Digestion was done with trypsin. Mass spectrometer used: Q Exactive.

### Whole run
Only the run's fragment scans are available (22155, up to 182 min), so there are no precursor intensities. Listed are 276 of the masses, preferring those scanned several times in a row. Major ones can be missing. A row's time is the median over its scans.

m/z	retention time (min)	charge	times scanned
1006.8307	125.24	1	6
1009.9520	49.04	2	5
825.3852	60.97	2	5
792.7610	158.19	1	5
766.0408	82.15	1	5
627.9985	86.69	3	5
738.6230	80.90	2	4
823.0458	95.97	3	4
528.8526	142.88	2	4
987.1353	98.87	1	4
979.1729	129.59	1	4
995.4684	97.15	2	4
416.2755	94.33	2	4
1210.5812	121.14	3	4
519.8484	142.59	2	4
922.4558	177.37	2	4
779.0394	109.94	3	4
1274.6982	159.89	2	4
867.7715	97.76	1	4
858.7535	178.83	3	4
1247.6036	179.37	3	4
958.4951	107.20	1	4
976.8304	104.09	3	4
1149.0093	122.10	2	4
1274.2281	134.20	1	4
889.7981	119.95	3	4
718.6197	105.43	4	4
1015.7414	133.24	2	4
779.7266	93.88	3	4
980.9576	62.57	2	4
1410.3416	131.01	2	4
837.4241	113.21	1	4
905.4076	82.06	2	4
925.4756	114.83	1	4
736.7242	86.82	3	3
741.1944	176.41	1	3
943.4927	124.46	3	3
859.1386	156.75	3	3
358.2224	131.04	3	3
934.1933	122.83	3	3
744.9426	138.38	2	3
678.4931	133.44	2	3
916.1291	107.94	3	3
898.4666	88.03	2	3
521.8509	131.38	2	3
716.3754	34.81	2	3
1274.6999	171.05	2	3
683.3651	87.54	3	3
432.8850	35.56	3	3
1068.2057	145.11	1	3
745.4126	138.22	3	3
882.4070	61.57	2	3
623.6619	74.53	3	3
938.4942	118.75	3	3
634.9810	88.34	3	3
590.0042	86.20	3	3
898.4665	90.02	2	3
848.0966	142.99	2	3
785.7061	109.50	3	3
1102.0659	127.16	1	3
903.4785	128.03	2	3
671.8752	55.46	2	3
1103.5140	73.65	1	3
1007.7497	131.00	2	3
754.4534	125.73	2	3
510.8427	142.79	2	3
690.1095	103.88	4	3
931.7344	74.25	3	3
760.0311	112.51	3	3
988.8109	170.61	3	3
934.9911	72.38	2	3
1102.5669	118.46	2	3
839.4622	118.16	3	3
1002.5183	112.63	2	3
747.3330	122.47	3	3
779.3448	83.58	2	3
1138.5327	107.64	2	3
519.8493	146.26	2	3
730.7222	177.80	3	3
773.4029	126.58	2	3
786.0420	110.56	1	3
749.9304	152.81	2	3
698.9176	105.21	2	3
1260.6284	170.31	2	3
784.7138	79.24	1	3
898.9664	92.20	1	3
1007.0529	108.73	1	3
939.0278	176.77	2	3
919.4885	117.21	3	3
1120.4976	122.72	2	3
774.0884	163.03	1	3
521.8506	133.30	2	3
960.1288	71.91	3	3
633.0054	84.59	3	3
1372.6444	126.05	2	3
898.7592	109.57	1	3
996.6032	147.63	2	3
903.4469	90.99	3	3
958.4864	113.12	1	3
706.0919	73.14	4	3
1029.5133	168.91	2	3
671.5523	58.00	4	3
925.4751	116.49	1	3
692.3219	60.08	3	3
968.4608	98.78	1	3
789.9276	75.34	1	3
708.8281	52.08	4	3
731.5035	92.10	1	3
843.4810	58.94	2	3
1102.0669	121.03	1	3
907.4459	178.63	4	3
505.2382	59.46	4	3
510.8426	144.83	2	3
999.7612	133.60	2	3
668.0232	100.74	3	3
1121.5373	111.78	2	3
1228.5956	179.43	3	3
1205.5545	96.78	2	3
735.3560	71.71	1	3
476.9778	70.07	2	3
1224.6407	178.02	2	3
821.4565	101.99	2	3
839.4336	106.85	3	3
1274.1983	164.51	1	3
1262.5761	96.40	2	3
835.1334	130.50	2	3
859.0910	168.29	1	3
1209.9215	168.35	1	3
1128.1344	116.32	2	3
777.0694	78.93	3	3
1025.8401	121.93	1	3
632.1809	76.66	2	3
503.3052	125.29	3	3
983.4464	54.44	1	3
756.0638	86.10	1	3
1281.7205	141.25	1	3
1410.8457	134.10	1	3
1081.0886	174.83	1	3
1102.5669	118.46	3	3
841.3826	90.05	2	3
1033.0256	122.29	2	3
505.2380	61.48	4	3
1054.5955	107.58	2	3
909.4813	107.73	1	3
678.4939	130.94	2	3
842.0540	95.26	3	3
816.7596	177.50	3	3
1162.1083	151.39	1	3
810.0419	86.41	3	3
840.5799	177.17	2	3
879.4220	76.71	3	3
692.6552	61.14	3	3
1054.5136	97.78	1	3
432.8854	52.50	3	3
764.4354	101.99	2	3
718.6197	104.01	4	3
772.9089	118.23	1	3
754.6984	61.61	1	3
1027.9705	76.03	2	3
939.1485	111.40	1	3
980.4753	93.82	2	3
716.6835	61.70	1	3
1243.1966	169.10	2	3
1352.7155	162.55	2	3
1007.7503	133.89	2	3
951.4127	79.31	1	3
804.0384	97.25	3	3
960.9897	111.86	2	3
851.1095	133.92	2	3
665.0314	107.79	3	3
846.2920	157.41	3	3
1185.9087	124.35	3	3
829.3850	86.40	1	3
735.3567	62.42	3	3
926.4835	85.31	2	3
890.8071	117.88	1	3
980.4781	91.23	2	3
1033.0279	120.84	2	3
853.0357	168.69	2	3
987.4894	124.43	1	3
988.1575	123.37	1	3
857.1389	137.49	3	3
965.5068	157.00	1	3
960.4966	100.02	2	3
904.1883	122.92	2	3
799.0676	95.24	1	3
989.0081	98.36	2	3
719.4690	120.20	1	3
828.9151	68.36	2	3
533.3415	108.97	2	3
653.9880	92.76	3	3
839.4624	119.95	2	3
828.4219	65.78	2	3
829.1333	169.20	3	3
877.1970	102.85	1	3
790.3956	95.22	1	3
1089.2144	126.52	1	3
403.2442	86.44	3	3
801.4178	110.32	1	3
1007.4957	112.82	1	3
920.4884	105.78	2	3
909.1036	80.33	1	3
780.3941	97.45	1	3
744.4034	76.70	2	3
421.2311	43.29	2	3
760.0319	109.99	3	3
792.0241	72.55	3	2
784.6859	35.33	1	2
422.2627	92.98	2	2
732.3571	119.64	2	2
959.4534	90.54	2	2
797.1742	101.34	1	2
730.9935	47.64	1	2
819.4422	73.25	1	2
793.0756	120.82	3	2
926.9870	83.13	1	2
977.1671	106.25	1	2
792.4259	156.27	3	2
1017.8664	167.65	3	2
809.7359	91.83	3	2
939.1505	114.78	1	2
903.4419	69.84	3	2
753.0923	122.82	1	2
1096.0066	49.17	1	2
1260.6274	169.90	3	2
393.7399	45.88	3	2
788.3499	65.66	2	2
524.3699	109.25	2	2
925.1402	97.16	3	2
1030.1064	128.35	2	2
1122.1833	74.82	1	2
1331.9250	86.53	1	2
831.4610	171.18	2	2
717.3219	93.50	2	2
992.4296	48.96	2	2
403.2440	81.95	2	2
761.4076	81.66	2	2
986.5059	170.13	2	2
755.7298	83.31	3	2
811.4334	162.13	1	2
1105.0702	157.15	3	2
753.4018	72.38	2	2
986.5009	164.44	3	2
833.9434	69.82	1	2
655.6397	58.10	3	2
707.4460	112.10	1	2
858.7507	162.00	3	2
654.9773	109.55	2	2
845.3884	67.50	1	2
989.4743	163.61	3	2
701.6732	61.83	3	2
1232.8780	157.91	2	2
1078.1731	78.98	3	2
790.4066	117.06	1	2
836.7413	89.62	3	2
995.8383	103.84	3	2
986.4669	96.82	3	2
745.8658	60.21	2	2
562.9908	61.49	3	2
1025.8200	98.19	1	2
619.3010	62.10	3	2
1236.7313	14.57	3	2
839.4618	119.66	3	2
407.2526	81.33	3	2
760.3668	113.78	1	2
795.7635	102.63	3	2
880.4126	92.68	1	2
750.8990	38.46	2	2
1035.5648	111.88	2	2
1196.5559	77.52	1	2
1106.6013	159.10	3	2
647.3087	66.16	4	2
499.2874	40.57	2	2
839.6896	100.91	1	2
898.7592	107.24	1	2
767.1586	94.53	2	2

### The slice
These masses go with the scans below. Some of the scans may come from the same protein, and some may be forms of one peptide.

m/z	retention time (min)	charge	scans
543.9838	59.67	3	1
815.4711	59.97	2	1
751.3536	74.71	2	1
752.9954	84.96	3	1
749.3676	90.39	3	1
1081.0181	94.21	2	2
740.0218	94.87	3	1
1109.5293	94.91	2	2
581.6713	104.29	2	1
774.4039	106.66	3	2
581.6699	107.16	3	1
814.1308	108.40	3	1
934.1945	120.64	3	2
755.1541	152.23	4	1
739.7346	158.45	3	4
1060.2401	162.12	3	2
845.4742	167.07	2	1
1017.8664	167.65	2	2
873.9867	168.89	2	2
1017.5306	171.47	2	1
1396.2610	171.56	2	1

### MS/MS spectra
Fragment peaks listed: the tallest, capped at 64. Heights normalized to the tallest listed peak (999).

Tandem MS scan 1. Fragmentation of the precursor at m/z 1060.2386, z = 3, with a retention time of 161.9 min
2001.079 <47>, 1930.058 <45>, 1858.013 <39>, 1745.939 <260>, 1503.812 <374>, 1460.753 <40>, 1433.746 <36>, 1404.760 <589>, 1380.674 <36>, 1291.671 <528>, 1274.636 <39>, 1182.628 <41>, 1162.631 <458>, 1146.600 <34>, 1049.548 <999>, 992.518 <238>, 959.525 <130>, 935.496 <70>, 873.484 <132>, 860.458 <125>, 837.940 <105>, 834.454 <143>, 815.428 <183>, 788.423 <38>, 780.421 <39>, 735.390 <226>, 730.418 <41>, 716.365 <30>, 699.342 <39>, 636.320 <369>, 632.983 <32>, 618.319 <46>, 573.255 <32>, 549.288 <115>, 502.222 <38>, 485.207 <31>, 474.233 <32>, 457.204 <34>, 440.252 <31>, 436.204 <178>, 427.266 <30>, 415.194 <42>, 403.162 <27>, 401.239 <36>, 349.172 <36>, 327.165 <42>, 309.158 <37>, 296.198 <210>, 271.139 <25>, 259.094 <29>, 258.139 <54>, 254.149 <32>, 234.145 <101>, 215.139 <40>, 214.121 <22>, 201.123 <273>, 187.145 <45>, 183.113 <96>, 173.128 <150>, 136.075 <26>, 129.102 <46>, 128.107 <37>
Peaks accounted for:
- y11, 1049.548
- y14, 1404.760
- y13, 1291.671
- y12, 1162.631
- y15, 1503.812
- y6, 636.320
- b2, 201.123
- y10, 992.518
- y7, 735.390
- b3-H2O, 296.198
- b9, 815.428
- y4, 436.204
- a2, 173.128
- y8, 834.454
- y16++, 873.484
- y5, 549.288
- b16++, 837.940
- y2, 234.145
- b2-H2O, 183.113
- y9, 935.496
- y1-H2O, 129.102
- int TI-CO, 187.145
- int TI, 215.139
- y13-NH3, 1274.636
- b4, 401.239
- y3, 349.172
- b5-H2O, 440.252
- b8, 716.365
- int ALK(gg), 427.266
- immonium Y, 136.075
- int GNV, 271.139
Suggested sequence: VTISGSGNVAQYAALK(gg)VIELGGTVVSLSDSK picked at isotope +1
Match confidence: near certain
From: NADP-specific glutamate dehydrogenase 1 (GDH1, P07262, Saccharomyces cerevisiae)

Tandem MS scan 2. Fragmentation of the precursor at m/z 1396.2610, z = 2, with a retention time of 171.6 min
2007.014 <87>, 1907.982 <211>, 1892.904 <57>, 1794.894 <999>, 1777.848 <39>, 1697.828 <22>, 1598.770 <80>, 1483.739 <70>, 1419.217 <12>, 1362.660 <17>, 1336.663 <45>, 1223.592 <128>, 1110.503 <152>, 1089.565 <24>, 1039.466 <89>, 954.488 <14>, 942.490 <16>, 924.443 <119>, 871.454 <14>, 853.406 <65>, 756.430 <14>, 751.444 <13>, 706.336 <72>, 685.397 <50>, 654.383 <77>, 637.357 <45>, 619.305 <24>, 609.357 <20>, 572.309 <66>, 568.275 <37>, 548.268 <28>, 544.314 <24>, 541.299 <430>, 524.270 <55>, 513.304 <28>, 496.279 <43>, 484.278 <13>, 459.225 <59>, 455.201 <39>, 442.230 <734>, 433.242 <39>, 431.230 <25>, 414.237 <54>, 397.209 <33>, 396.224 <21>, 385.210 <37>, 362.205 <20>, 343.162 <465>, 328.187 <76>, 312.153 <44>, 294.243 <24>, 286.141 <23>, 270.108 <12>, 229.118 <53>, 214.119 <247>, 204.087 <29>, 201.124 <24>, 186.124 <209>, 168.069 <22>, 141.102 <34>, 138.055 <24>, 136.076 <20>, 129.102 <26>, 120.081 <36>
Peaks accounted for:
- y17, 1794.894
- y18, 1907.982
- int KG, 186.124
- y11, 1110.503
- y12, 1223.592
- y9, 924.443
- y10, 1039.466
- y19, 2007.014
- y15, 1598.770
- int VEV, 328.187
- y7, 706.336
- y14, 1483.739
- int PVDFI, 572.309
- y8, 853.406
- int PVDF, 459.225
- int KGVE, 414.237
- int VE, 229.118
- int PVDFII, 685.397
- y13, 1336.663
- int PVD, 312.153
- y17-NH3, 1777.848
- y4, 433.242
- int GVEV, 385.210
- immonium F, 120.081
- y5, 548.268
- y1-H2O, 129.102
- int VE-CO, 201.124
- y6, 619.305
- int GVE, 286.141
- y16, 1697.828
- y3, 362.205
- y18++, 954.488
Suggested sequence: AKAKGVEVVLPVDFIIADAFSADANTK picked at isotope +2
Match confidence: near certain
From: Phosphoglycerate kinase (PGK1, P00560, Saccharomyces cerevisiae)

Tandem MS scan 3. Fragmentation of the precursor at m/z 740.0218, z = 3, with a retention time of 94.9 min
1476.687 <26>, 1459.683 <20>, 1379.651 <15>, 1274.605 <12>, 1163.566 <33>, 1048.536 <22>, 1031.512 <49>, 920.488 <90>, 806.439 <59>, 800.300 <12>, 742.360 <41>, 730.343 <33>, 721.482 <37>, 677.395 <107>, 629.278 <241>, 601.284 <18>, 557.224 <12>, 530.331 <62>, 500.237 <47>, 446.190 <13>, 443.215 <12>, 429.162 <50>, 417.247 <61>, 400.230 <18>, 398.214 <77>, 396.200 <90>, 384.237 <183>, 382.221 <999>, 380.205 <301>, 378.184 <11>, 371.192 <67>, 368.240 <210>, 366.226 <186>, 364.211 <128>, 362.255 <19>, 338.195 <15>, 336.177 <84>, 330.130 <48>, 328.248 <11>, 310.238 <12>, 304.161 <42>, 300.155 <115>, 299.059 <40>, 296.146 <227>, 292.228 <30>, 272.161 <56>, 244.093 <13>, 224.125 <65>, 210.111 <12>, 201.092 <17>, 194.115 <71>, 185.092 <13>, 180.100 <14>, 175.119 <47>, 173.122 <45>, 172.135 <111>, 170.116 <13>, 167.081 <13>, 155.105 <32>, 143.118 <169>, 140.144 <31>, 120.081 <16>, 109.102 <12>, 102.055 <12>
Peaks accounted for:
- b5, 629.278
- a1, 143.118
- b2, 300.155
- y5, 677.395
- y7, 920.488
- b3, 371.192
- y4, 530.331
- y3, 417.247
- y6, 806.439
- a2, 272.161
- int PSED, 429.162
- y8-NH3, 1031.512
- int EAE, 330.130
- b4, 500.237
- y1, 175.119
- y2, 304.161
- b6, 742.360
- y9, 1163.566
- y12-NH3++, 730.343
- y12, 1476.687
- y8, 1048.536
- y12-NH3, 1459.683
- a5, 601.284
- immonium F, 120.081
- y11, 1379.651
- int PSEDQ, 557.224
- immonium E, 102.055
- int AEEI, 443.215
- y10-H2O, 1274.605
Suggested sequence: (cam)-LEAEEIPSEDQNEFLLER
Match confidence: likely
From: Fatty acid synthase subunit alpha (FAS2, P19097, Saccharomyces cerevisiae), if the peptide is right

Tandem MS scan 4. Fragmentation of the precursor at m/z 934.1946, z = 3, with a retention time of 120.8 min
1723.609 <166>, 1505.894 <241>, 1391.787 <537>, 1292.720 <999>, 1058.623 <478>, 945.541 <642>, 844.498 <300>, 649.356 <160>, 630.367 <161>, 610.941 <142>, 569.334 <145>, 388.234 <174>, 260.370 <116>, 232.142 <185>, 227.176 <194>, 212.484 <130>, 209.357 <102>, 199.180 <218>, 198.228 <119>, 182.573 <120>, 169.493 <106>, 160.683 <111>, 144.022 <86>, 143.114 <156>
Peaks accounted for:
- y11, 1292.720
- y8, 945.541
- y12, 1391.787
- y9, 1058.623
- y7, 844.498
- a2, 199.180
- b2, 227.176
- y2, 232.142
- y4, 388.234
- y5, 630.367
Suggested sequence: LLNTNVDGNIK(gg)IVYALTTIK(gg)GVGR
Match confidence: long shot
From: Small ribosomal subunit protein uS13A (RPS18A, P0CX55, Saccharomyces cerevisiae), if the peptide is right

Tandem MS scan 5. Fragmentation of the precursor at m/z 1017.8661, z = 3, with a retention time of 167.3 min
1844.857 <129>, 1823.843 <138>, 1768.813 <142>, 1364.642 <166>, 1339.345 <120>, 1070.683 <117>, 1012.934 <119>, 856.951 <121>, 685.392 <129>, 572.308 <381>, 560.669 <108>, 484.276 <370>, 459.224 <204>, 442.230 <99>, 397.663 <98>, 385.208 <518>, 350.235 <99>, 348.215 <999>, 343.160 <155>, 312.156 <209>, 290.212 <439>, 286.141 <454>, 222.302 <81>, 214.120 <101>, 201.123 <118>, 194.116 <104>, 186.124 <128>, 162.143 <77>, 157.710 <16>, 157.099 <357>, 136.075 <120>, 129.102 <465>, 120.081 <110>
Peaks accounted for:
- b4, 385.208
- a2, 129.102
- b3, 286.141
- int PVDFI, 572.308
- b5, 484.276
- b2, 157.099
- int PVD, 312.156
- y3-H2O, 459.224
- y12, 1364.642
- y16, 1768.813
- int PVDFII, 685.392
- immonium F, 120.081
Suggested sequence: GVEVVLPVDFIIADAFSADANTKTVTDK(gg) picked at isotope +2
Match confidence: toss-up
From: Phosphoglycerate kinase (PGK1, P00560, Saccharomyces cerevisiae), if the peptide is right

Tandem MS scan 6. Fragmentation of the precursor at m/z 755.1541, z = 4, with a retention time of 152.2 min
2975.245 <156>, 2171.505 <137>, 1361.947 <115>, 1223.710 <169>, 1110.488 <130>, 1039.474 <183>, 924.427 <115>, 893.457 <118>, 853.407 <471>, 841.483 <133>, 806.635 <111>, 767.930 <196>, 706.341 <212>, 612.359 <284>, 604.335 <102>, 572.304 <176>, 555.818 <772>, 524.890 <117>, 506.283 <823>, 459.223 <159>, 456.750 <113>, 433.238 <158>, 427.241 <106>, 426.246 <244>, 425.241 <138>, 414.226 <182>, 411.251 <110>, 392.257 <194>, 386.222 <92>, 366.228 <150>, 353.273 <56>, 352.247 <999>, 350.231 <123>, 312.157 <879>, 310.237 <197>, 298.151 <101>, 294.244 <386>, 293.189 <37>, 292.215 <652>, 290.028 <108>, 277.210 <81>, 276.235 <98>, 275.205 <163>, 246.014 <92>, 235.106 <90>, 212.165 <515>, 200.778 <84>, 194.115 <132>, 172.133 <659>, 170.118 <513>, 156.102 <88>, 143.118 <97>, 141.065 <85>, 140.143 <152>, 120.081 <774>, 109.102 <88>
Peaks accounted for: nothing assigned
Suggested sequence: unassigned

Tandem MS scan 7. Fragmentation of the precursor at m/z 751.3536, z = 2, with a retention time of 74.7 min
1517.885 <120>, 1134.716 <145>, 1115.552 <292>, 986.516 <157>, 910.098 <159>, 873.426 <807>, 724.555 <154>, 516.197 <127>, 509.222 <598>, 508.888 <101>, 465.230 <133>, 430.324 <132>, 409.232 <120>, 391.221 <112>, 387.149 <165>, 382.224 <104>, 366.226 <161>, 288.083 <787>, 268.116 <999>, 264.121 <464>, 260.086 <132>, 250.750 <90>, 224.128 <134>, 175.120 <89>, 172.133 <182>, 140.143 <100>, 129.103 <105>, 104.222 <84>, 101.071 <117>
Peaks accounted for:
- y7, 873.426
- b2, 288.083
- y9, 1115.552
- b3, 387.149
- y8, 986.516
- a2, 260.086
- b4, 516.197
- y1, 175.120
Suggested sequence: (cam)-DDVELPETLEER
Match confidence: long shot
Close rivals: DD(cam)VELPETLEER (long shot); D(cam)DVELPETLEER (long shot)
Positional isomers that this scan does not fully resolve.
From: EH domain-containing and endocytosis protein 1 (EDE1, P34216, Saccharomyces cerevisiae), if the peptide is right

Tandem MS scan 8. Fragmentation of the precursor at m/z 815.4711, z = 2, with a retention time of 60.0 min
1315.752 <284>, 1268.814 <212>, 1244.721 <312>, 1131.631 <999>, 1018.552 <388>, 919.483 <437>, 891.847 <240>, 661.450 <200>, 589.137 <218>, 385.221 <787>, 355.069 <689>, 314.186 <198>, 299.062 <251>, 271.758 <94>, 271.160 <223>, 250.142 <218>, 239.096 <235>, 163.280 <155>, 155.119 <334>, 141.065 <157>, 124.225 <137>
Peaks accounted for:
- y11, 1131.631
- b3, 385.221
- y9, 919.483
- y10, 1018.552
- y12, 1244.721
- y13, 1315.752
- b2, 314.186
Suggested sequence: AK(gg)AIIVLSTSGTTPR picked at isotope +1
Match confidence: very likely
From: Pyruvate kinase 1 (CDC19, P00549, Saccharomyces cerevisiae)

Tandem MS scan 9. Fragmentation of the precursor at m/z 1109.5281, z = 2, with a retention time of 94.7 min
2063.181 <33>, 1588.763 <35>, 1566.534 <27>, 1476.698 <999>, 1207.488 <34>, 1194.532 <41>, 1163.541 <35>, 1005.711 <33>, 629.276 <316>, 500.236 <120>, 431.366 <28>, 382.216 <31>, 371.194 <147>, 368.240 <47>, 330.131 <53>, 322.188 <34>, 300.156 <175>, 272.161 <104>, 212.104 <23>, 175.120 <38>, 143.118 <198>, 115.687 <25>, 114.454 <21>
Peaks accounted for:
- y12, 1476.698
- b5, 629.276
- a1, 143.118
- b2, 300.156
- b3, 371.194
- b4, 500.236
- a2, 272.161
- int EAE, 330.131
- y1, 175.120
Suggested sequence: (cam)-LEAEEIPSEDQNEFLLER
Match confidence: long shot
From: Fatty acid synthase subunit alpha (FAS2, P19097, Saccharomyces cerevisiae), if the peptide is right

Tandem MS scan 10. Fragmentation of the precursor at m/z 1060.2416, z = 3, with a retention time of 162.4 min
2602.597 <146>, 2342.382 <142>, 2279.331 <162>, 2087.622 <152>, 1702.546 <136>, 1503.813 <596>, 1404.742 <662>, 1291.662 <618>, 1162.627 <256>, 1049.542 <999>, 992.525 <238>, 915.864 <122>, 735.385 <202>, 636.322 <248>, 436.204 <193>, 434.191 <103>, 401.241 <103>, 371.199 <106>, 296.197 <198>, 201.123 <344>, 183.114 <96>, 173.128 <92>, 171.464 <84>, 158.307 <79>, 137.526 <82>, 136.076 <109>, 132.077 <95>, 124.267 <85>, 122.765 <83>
Peaks accounted for:
- y11, 1049.542
- y14, 1404.742
- y13, 1291.662
- y15, 1503.813
- b2, 201.123
- y12, 1162.627
- y6, 636.322
- y10, 992.525
- y7, 735.385
- b3-H2O, 296.197
- y4, 436.204
- immonium Y, 136.076
- b4, 401.241
- b2-H2O, 183.114
- a2, 173.128
Suggested sequence: VTISGSGNVAQYAALK(gg)VIELGGTVVSLSDSK picked at isotope +1
Match confidence: very likely
From: NADP-specific glutamate dehydrogenase 1 (GDH1, P07262, Saccharomyces cerevisiae)

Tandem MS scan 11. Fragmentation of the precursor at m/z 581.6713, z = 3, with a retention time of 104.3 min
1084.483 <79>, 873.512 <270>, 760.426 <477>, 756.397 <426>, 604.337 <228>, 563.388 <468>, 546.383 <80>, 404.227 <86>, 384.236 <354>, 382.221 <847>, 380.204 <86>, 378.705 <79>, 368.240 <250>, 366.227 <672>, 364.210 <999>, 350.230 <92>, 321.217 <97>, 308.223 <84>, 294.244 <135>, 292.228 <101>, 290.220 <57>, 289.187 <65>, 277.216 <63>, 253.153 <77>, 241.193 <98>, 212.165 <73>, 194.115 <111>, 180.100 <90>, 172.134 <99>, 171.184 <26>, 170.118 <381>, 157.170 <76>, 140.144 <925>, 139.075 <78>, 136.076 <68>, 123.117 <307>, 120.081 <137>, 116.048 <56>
Peaks accounted for:
- y8, 760.426
- b7, 756.397
- y9, 873.512
- y6, 604.337
- y4, 404.227
- b7++, 378.705
Suggested sequence: SK(gg)LGANAILGVSLAASR picked at isotope +1
Match confidence: very likely
From: Enolase 1 (ENO1, P00924, Saccharomyces cerevisiae)

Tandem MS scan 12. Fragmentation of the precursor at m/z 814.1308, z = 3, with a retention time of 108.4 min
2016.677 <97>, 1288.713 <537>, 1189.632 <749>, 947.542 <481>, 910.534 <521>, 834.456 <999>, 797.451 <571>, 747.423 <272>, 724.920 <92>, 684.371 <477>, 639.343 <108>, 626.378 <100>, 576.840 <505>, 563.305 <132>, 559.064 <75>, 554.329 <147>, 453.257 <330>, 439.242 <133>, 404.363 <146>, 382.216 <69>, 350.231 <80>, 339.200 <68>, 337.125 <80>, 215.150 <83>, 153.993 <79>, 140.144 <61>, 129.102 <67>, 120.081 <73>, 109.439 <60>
Peaks accounted for: nothing assigned
Suggested sequence: unassigned

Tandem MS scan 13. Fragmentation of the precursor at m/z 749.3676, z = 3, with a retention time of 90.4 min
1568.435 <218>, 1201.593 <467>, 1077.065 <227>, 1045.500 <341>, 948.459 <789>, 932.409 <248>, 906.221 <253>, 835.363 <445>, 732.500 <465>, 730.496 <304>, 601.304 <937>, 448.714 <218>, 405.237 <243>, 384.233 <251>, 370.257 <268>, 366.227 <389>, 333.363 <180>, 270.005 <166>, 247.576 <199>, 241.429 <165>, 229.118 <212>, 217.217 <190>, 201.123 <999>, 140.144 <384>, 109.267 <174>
Peaks accounted for:
- a2, 201.123
- y11++, 601.304
- y8, 948.459
- y11, 1201.593
- y7, 835.363
- b9, 1045.500
- b8, 932.409
- b2, 229.118
Suggested sequence: DIEESKTELPGVLDEDLESK
Match confidence: very likely
From: tRNA pseudouridine synthase 1 (PUS1, Q12211, Saccharomyces cerevisiae)

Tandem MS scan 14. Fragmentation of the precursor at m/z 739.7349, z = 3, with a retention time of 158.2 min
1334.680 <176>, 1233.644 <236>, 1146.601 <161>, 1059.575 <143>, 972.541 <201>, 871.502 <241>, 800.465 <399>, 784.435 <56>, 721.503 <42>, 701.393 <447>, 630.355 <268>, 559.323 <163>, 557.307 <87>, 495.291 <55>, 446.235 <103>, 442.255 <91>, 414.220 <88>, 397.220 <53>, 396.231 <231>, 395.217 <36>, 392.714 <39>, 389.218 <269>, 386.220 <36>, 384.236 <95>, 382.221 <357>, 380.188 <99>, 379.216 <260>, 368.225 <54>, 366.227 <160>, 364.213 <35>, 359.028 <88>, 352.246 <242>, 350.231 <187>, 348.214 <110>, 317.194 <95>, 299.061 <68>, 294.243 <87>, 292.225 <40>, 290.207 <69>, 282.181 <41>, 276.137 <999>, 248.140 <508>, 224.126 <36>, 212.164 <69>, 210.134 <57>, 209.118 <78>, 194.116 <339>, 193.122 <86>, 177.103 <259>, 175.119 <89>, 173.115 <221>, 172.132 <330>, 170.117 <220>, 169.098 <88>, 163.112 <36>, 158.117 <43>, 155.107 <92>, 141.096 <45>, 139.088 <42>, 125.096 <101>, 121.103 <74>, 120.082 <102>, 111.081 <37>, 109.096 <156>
Peaks accounted for: nothing assigned
Suggested sequence: no reliable match

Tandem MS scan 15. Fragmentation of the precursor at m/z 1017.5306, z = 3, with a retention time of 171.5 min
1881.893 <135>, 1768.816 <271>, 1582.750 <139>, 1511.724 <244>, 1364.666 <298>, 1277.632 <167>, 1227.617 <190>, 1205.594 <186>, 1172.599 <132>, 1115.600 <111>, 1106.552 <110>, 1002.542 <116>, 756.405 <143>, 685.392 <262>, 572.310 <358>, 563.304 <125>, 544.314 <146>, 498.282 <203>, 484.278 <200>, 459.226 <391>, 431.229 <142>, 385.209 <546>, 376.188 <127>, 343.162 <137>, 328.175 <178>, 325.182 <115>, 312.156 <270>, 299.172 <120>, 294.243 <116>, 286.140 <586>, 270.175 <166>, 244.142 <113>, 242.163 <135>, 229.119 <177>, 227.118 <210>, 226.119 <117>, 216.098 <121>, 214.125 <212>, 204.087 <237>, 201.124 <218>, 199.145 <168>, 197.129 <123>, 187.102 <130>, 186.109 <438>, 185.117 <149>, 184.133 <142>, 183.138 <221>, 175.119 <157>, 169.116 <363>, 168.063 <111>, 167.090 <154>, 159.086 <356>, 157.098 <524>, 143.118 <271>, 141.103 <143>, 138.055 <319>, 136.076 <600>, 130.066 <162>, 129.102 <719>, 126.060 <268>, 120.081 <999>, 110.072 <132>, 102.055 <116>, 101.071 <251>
Peaks accounted for:
- immonium F, 120.081
- a2, 129.102
- b3, 286.140
- b4, 385.209
- b2, 157.098
- y3-H2O, 459.226
- int PVDFI, 572.310
- y12, 1364.666
- y16, 1768.816
- int PVD, 312.156
- int PVDFII, 685.392
- y13, 1511.724
- b5, 484.278
- y11, 1277.632
- y14, 1582.750
- y17, 1881.893
- y2, 376.188
- immonium E, 102.055
Suggested sequence: GVEVVLPVDFIIADAFSADANTKTVTDK(gg) picked at isotope +1
Match confidence: likely
Close rivals: GVEVVLPVDFIIADAFSADANTK(gg)TVTDK picked at isotope +1 (long shot)
Positional isomers that this scan does not fully resolve.
From: Phosphoglycerate kinase (PGK1, P00560, Saccharomyces cerevisiae)

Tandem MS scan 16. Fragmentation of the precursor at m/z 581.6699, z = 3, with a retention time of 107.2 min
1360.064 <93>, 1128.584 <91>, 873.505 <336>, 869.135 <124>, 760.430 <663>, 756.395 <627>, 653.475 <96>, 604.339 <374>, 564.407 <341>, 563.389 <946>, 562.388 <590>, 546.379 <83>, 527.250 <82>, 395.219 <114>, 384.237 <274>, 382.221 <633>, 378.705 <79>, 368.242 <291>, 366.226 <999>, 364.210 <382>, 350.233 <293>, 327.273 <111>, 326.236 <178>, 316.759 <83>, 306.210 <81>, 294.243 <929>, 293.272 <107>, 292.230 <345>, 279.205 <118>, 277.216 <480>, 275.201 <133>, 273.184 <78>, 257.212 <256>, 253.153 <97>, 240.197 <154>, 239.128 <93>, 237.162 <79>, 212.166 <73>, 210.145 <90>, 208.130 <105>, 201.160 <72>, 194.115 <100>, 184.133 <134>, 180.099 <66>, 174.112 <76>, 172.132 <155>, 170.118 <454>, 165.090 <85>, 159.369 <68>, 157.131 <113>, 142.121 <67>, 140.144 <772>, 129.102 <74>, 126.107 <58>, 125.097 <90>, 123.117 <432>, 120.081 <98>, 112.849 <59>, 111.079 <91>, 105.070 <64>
Peaks accounted for:
- y8, 760.430
- b7, 756.395
- y6, 604.339
- y9, 873.505
- b7++, 378.705
Suggested sequence: SK(gg)LGANAILGVSLAASR picked at isotope +1
Match confidence: likely
From: Enolase 1 (ENO1, P00924, Saccharomyces cerevisiae), if the peptide is right

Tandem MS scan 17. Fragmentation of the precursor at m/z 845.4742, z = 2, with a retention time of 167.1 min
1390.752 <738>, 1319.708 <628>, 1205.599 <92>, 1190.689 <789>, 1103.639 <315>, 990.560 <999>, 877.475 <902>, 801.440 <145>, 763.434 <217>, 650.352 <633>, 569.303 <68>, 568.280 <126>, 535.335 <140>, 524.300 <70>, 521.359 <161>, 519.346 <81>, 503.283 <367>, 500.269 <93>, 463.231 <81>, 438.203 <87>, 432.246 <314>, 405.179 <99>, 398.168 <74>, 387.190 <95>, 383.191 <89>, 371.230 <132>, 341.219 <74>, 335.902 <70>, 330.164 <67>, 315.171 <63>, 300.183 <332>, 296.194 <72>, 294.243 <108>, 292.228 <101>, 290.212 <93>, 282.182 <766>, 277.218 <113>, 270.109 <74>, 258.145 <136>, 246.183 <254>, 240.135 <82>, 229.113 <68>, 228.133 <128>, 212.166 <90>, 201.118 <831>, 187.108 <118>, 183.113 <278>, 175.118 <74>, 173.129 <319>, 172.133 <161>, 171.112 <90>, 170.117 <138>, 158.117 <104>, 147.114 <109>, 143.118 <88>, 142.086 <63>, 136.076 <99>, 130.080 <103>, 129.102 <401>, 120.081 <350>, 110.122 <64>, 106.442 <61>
Peaks accounted for:
- y9, 990.560
- y8, 877.475
- y11, 1190.689
- b3-H2O, 282.182
- y13, 1390.752
- y6, 650.352
- y12, 1319.708
- y1-H2O, 129.102
- y5, 503.283
- immonium F, 120.081
- a2, 173.129
- y10, 1103.639
- y4, 432.246
- b2-H2O, 183.113
- y2, 246.183
- y7, 763.434
- int SVA, 258.145
- b4, 371.230
- int LN, 228.133
- int SV, 187.108
- y1, 147.114
- int FAAD, 405.179
- int SVAE, 387.190
- b5, 500.269
- int VA, 171.112
- int VA-CO, 143.118
- int SVA-H2O, 240.135
- int LLN, 341.219
- b6-H2O, 569.303
- int ESL, 330.164
Suggested sequence: LSVAESLLNIFAADVK
Match confidence: near certain
From: Phosphoribosylformylglycinamidine synthase (ADE6, P38972, Saccharomyces cerevisiae)

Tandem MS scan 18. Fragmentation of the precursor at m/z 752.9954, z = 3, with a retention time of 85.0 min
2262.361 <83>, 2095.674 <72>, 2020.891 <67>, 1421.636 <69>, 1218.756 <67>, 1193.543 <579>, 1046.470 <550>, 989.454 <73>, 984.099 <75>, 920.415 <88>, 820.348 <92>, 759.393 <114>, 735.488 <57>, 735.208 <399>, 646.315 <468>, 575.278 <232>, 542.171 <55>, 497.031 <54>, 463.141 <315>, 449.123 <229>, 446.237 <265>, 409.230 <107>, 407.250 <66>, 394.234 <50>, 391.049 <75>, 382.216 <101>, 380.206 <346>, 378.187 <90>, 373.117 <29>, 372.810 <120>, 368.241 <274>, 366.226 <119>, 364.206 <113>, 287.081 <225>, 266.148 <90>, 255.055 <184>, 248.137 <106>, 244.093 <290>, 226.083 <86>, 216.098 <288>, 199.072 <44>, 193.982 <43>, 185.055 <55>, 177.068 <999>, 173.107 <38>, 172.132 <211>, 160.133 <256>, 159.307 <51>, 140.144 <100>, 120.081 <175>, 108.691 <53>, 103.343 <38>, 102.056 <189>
Peaks accounted for:
- y11, 1193.543
- y10, 1046.470
- y6, 646.315
- y7++, 380.206
- b2, 244.093
- a2, 216.098
- y4, 446.237
- y5, 575.278
- immonium E, 102.056
- immonium F, 120.081
- y7, 759.393
- b2-H2O, 226.083
- y9, 989.454
- b5-NH3, 542.171
Suggested sequence: NEEGEDFK(gg)FGDDIAEAAER picked at isotope +1
Match confidence: very likely
From: Asparagine--tRNA ligase, cytoplasmic (DED81, P38707, Saccharomyces cerevisiae)

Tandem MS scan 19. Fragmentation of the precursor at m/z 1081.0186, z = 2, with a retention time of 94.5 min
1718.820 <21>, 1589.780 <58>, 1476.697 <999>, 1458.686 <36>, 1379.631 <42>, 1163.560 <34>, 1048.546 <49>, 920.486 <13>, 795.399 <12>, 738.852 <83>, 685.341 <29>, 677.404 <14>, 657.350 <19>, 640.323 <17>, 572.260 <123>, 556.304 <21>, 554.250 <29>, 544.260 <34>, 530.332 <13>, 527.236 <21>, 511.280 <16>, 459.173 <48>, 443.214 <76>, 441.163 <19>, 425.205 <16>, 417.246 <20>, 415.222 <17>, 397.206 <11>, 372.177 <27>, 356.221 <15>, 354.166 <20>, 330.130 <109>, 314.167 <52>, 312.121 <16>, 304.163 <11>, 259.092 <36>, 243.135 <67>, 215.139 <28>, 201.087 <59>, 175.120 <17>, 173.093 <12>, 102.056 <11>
Peaks accounted for:
- y12, 1476.697
- b5, 572.260
- int EAE, 330.130
- y12++, 738.852
- b4, 443.214
- b2, 243.135
- int EA, 201.087
- y13, 1589.780
- b3, 314.167
- y8, 1048.546
- int EAEE, 459.173
- y11, 1379.631
- int EE, 259.092
- y12-H2O, 1458.686
- y9, 1163.560
- a5, 544.260
- b6, 685.341
- b5-H2O, 554.250
- a2, 215.139
- int EEI, 372.177
- y14, 1718.820
- y3, 417.246
- int EEI-H2O, 354.166
- a6, 657.350
- a4, 415.222
- y1, 175.120
- b4-H2O, 425.205
- int EAE-H2O, 312.121
- int LLE, 356.221
- y5, 677.404
- y4, 530.332
- y7, 920.486
- y13++, 795.399
- int EA-CO, 173.093
- immonium E, 102.056
- y2, 304.163
Suggested sequence: LEAEEIPSEDQNEFLLER
Match confidence: near certain
From: Fatty acid synthase subunit alpha (FAS2, P19097, Saccharomyces cerevisiae)

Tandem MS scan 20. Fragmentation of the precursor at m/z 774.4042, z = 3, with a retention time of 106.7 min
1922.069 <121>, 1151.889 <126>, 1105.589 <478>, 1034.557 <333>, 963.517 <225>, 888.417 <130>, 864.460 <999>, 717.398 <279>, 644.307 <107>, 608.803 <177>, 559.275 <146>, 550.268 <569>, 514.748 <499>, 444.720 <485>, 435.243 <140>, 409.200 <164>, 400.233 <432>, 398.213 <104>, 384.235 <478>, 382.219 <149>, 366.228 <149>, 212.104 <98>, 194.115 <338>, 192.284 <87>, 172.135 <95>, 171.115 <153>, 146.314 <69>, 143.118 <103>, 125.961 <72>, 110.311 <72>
Peaks accounted for:
- y6, 864.460
- y9, 1105.589
- y8, 1034.557
- y5, 717.398
- y7, 963.517
- a2, 171.115
- b9, 888.417
Suggested sequence: PTSTTETVAASAVAAVFEQK(gg)AK
Match confidence: toss-up
Close rivals: PTSTTETVAASAVAAVFEQKAK(gg) (long shot)
Positional isomers that this scan does not fully resolve.
From: Pyruvate kinase 1 (CDC19, P00549, Saccharomyces cerevisiae)

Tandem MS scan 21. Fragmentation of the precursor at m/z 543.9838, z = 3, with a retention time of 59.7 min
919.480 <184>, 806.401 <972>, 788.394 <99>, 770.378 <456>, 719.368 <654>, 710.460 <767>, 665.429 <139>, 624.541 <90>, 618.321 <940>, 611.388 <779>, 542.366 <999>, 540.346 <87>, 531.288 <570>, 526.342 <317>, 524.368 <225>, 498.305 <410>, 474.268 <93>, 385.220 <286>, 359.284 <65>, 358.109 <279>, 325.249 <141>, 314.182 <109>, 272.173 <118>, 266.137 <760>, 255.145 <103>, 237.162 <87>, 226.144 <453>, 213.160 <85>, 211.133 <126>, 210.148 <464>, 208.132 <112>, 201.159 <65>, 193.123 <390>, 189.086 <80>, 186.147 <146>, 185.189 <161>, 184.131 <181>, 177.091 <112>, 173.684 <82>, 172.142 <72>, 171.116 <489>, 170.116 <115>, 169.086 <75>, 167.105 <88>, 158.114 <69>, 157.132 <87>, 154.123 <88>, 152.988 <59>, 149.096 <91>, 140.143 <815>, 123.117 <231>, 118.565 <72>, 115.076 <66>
Peaks accounted for:
- y8, 806.401
- y6, 618.321
- b5, 611.388
- b6, 710.460
- y7, 719.368
- y5, 531.288
- b4, 498.305
- b3, 385.220
- y9, 919.480
- y2, 272.173
- b2, 314.182
- y2-NH3, 255.145
- y8-H2O, 788.394
- y4, 474.268
- int IV, 213.160
- int ST, 189.086
Suggested sequence: AK(gg)AIIVLSTSGTTPR picked at isotope +1
Match confidence: near certain
From: Pyruvate kinase 1 (CDC19, P00549, Saccharomyces cerevisiae)

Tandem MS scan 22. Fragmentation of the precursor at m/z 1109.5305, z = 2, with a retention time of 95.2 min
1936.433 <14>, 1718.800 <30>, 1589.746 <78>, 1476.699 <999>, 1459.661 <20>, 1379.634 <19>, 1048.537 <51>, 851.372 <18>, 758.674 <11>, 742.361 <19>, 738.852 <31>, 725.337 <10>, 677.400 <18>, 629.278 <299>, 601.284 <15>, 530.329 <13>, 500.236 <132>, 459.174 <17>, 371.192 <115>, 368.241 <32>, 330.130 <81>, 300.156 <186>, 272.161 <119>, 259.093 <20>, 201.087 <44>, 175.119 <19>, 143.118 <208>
Compared with scan 19, the neutral mass is about 57.02 Da heavier. The peaks in common include scan 19's y1, y4, y5, y8, y11, y12 and y12++. Moved by the same mass: that scan's b2 to 300.156, b3 to 371.192, b4 to 500.236, b5 to 629.278, b6 to 742.361.
Peaks accounted for:
- y12, 1476.699
- b5, 629.278
- a1, 143.118
- b2, 300.156
- b4, 500.236
- a2, 272.161
- b3, 371.192
- int EAE, 330.130
- y8, 1048.537
- int EA, 201.087
- y12++, 738.852
- int EE, 259.093
- y12-NH3, 1459.661
- b6, 742.361
- y1, 175.119
- y11, 1379.634
- y5, 677.400
- int EAEE, 459.174
- a5, 601.284
- y4, 530.329
Suggested sequence: (cam)-LEAEEIPSEDQNEFLLER
Match confidence: toss-up
Close rivals: LE(cam)AEEIPSEDQNEFLLER (long shot)
Positional isomers that this scan does not fully resolve.
From: Fatty acid synthase subunit alpha (FAS2, P19097, Saccharomyces cerevisiae), if the peptide is right

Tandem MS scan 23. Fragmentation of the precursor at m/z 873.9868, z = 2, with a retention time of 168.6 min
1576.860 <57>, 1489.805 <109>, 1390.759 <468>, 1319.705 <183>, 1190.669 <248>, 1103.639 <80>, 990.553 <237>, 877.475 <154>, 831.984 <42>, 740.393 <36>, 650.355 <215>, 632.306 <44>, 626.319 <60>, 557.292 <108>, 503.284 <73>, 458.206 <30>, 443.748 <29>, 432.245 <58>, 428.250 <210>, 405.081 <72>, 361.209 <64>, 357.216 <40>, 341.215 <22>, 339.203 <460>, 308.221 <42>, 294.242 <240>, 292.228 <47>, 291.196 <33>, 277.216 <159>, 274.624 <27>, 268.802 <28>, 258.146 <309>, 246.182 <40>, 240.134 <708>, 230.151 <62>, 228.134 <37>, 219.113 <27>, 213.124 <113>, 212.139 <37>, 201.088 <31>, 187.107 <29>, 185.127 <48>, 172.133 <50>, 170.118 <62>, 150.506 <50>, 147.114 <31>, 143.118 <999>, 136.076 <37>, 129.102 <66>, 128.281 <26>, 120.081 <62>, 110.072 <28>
Compared with scan 17, this peptide measures about 57.03 Da heavier. The peaks in common include scan 17's y5, y6, y8, y9, y10, y11, y12 and y13. Moved by the same mass: scan 17's b4 to 428.250, b5 to 557.292.
Peaks accounted for:
- a1, 143.118
- b2-H2O, 240.134
- y13, 1390.759
- b3-H2O, 339.203
- b2, 258.146
- y11, 1190.669
- y9, 990.553
- y6, 650.355
- b4, 428.250
- y12, 1319.705
- y8, 877.475
- y14, 1489.805
- b5, 557.292
- y10, 1103.639
- y5, 503.284
- y1-H2O, 129.102
- y3, 361.209
- immonium F, 120.081
- a2, 230.151
- b6-H2O, 626.319
- y4, 432.245
- y15, 1576.860
- y2, 246.182
- b3, 357.216
- int LN, 228.134
- int AE, 201.088
- y1, 147.114
- int SV, 187.107
- int FA, 219.113
Suggested sequence: (cam)-LSVAESLLNIFAADVK
Match confidence: very likely
From: Phosphoribosylformylglycinamidine synthase (ADE6, P38972, Saccharomyces cerevisiae)

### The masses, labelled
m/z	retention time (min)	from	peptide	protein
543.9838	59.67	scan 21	AK(gg)AIIVLSTSGTTPR picked at isotope +1	CDC19
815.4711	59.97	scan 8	AK(gg)AIIVLSTSGTTPR picked at isotope +1	CDC19
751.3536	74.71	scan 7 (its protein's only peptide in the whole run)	(cam)-DDVELPETLEER (only a guess)	EDE1, if the peptide is right (rests on one peptide)
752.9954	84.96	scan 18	NEEGEDFK(gg)FGDDIAEAAER picked at isotope +1	DED81
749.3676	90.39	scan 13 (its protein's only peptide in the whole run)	DIEESKTELPGVLDEDLESK	PUS1 (rests on one peptide)
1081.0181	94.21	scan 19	LEAEEIPSEDQNEFLLER	FAS2
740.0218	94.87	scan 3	(cam)-LEAEEIPSEDQNEFLLER (uncertain)	FAS2, if the peptide is right
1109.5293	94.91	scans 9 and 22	(cam)-LEAEEIPSEDQNEFLLER (uncertain)	FAS2, if the peptide is right
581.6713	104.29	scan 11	SK(gg)LGANAILGVSLAASR picked at isotope +1	ENO1
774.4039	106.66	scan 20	PTSTTETVAASAVAAVFEQK(gg)AK (site uncertain)	CDC19
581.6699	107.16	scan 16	SK(gg)LGANAILGVSLAASR picked at isotope +1 (uncertain)	ENO1, if the peptide is right
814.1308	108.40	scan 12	unknown	-
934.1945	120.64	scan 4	LLNTNVDGNIK(gg)IVYALTTIK(gg)GVGR (only a guess)	RPS18A, if the peptide is right
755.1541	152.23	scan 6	unknown	-
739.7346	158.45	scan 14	unknown	-
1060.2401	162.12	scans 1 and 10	VTISGSGNVAQYAALK(gg)VIELGGTVVSLSDSK picked at isotope +1	GDH1
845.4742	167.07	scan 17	LSVAESLLNIFAADVK	ADE6
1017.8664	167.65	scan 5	GVEVVLPVDFIIADAFSADANTKTVTDK(gg) picked at isotope +2 (uncertain)	PGK1, if the peptide is right
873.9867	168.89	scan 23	(cam)-LSVAESLLNIFAADVK	ADE6
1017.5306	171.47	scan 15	GVEVVLPVDFIIADAFSADANTKTVTDK(gg) picked at isotope +1 (site uncertain)	PGK1
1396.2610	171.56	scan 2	AKAKGVEVVLPVDFIIADAFSADANTK picked at isotope +2	PGK1

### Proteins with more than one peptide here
- Scans 2 and 15: 2 peptides of Phosphoglycerate kinase (PGK1, P00560, Saccharomyces cerevisiae). These scans cover residues 271-302 of its 416 residues. Scan 5 may belong here too.
- Scans 8, 20 and 21: 2 peptides of Pyruvate kinase 1 (CDC19, P00549, Saccharomyces cerevisiae). These scans cover residues 375-409 of its 500 residues.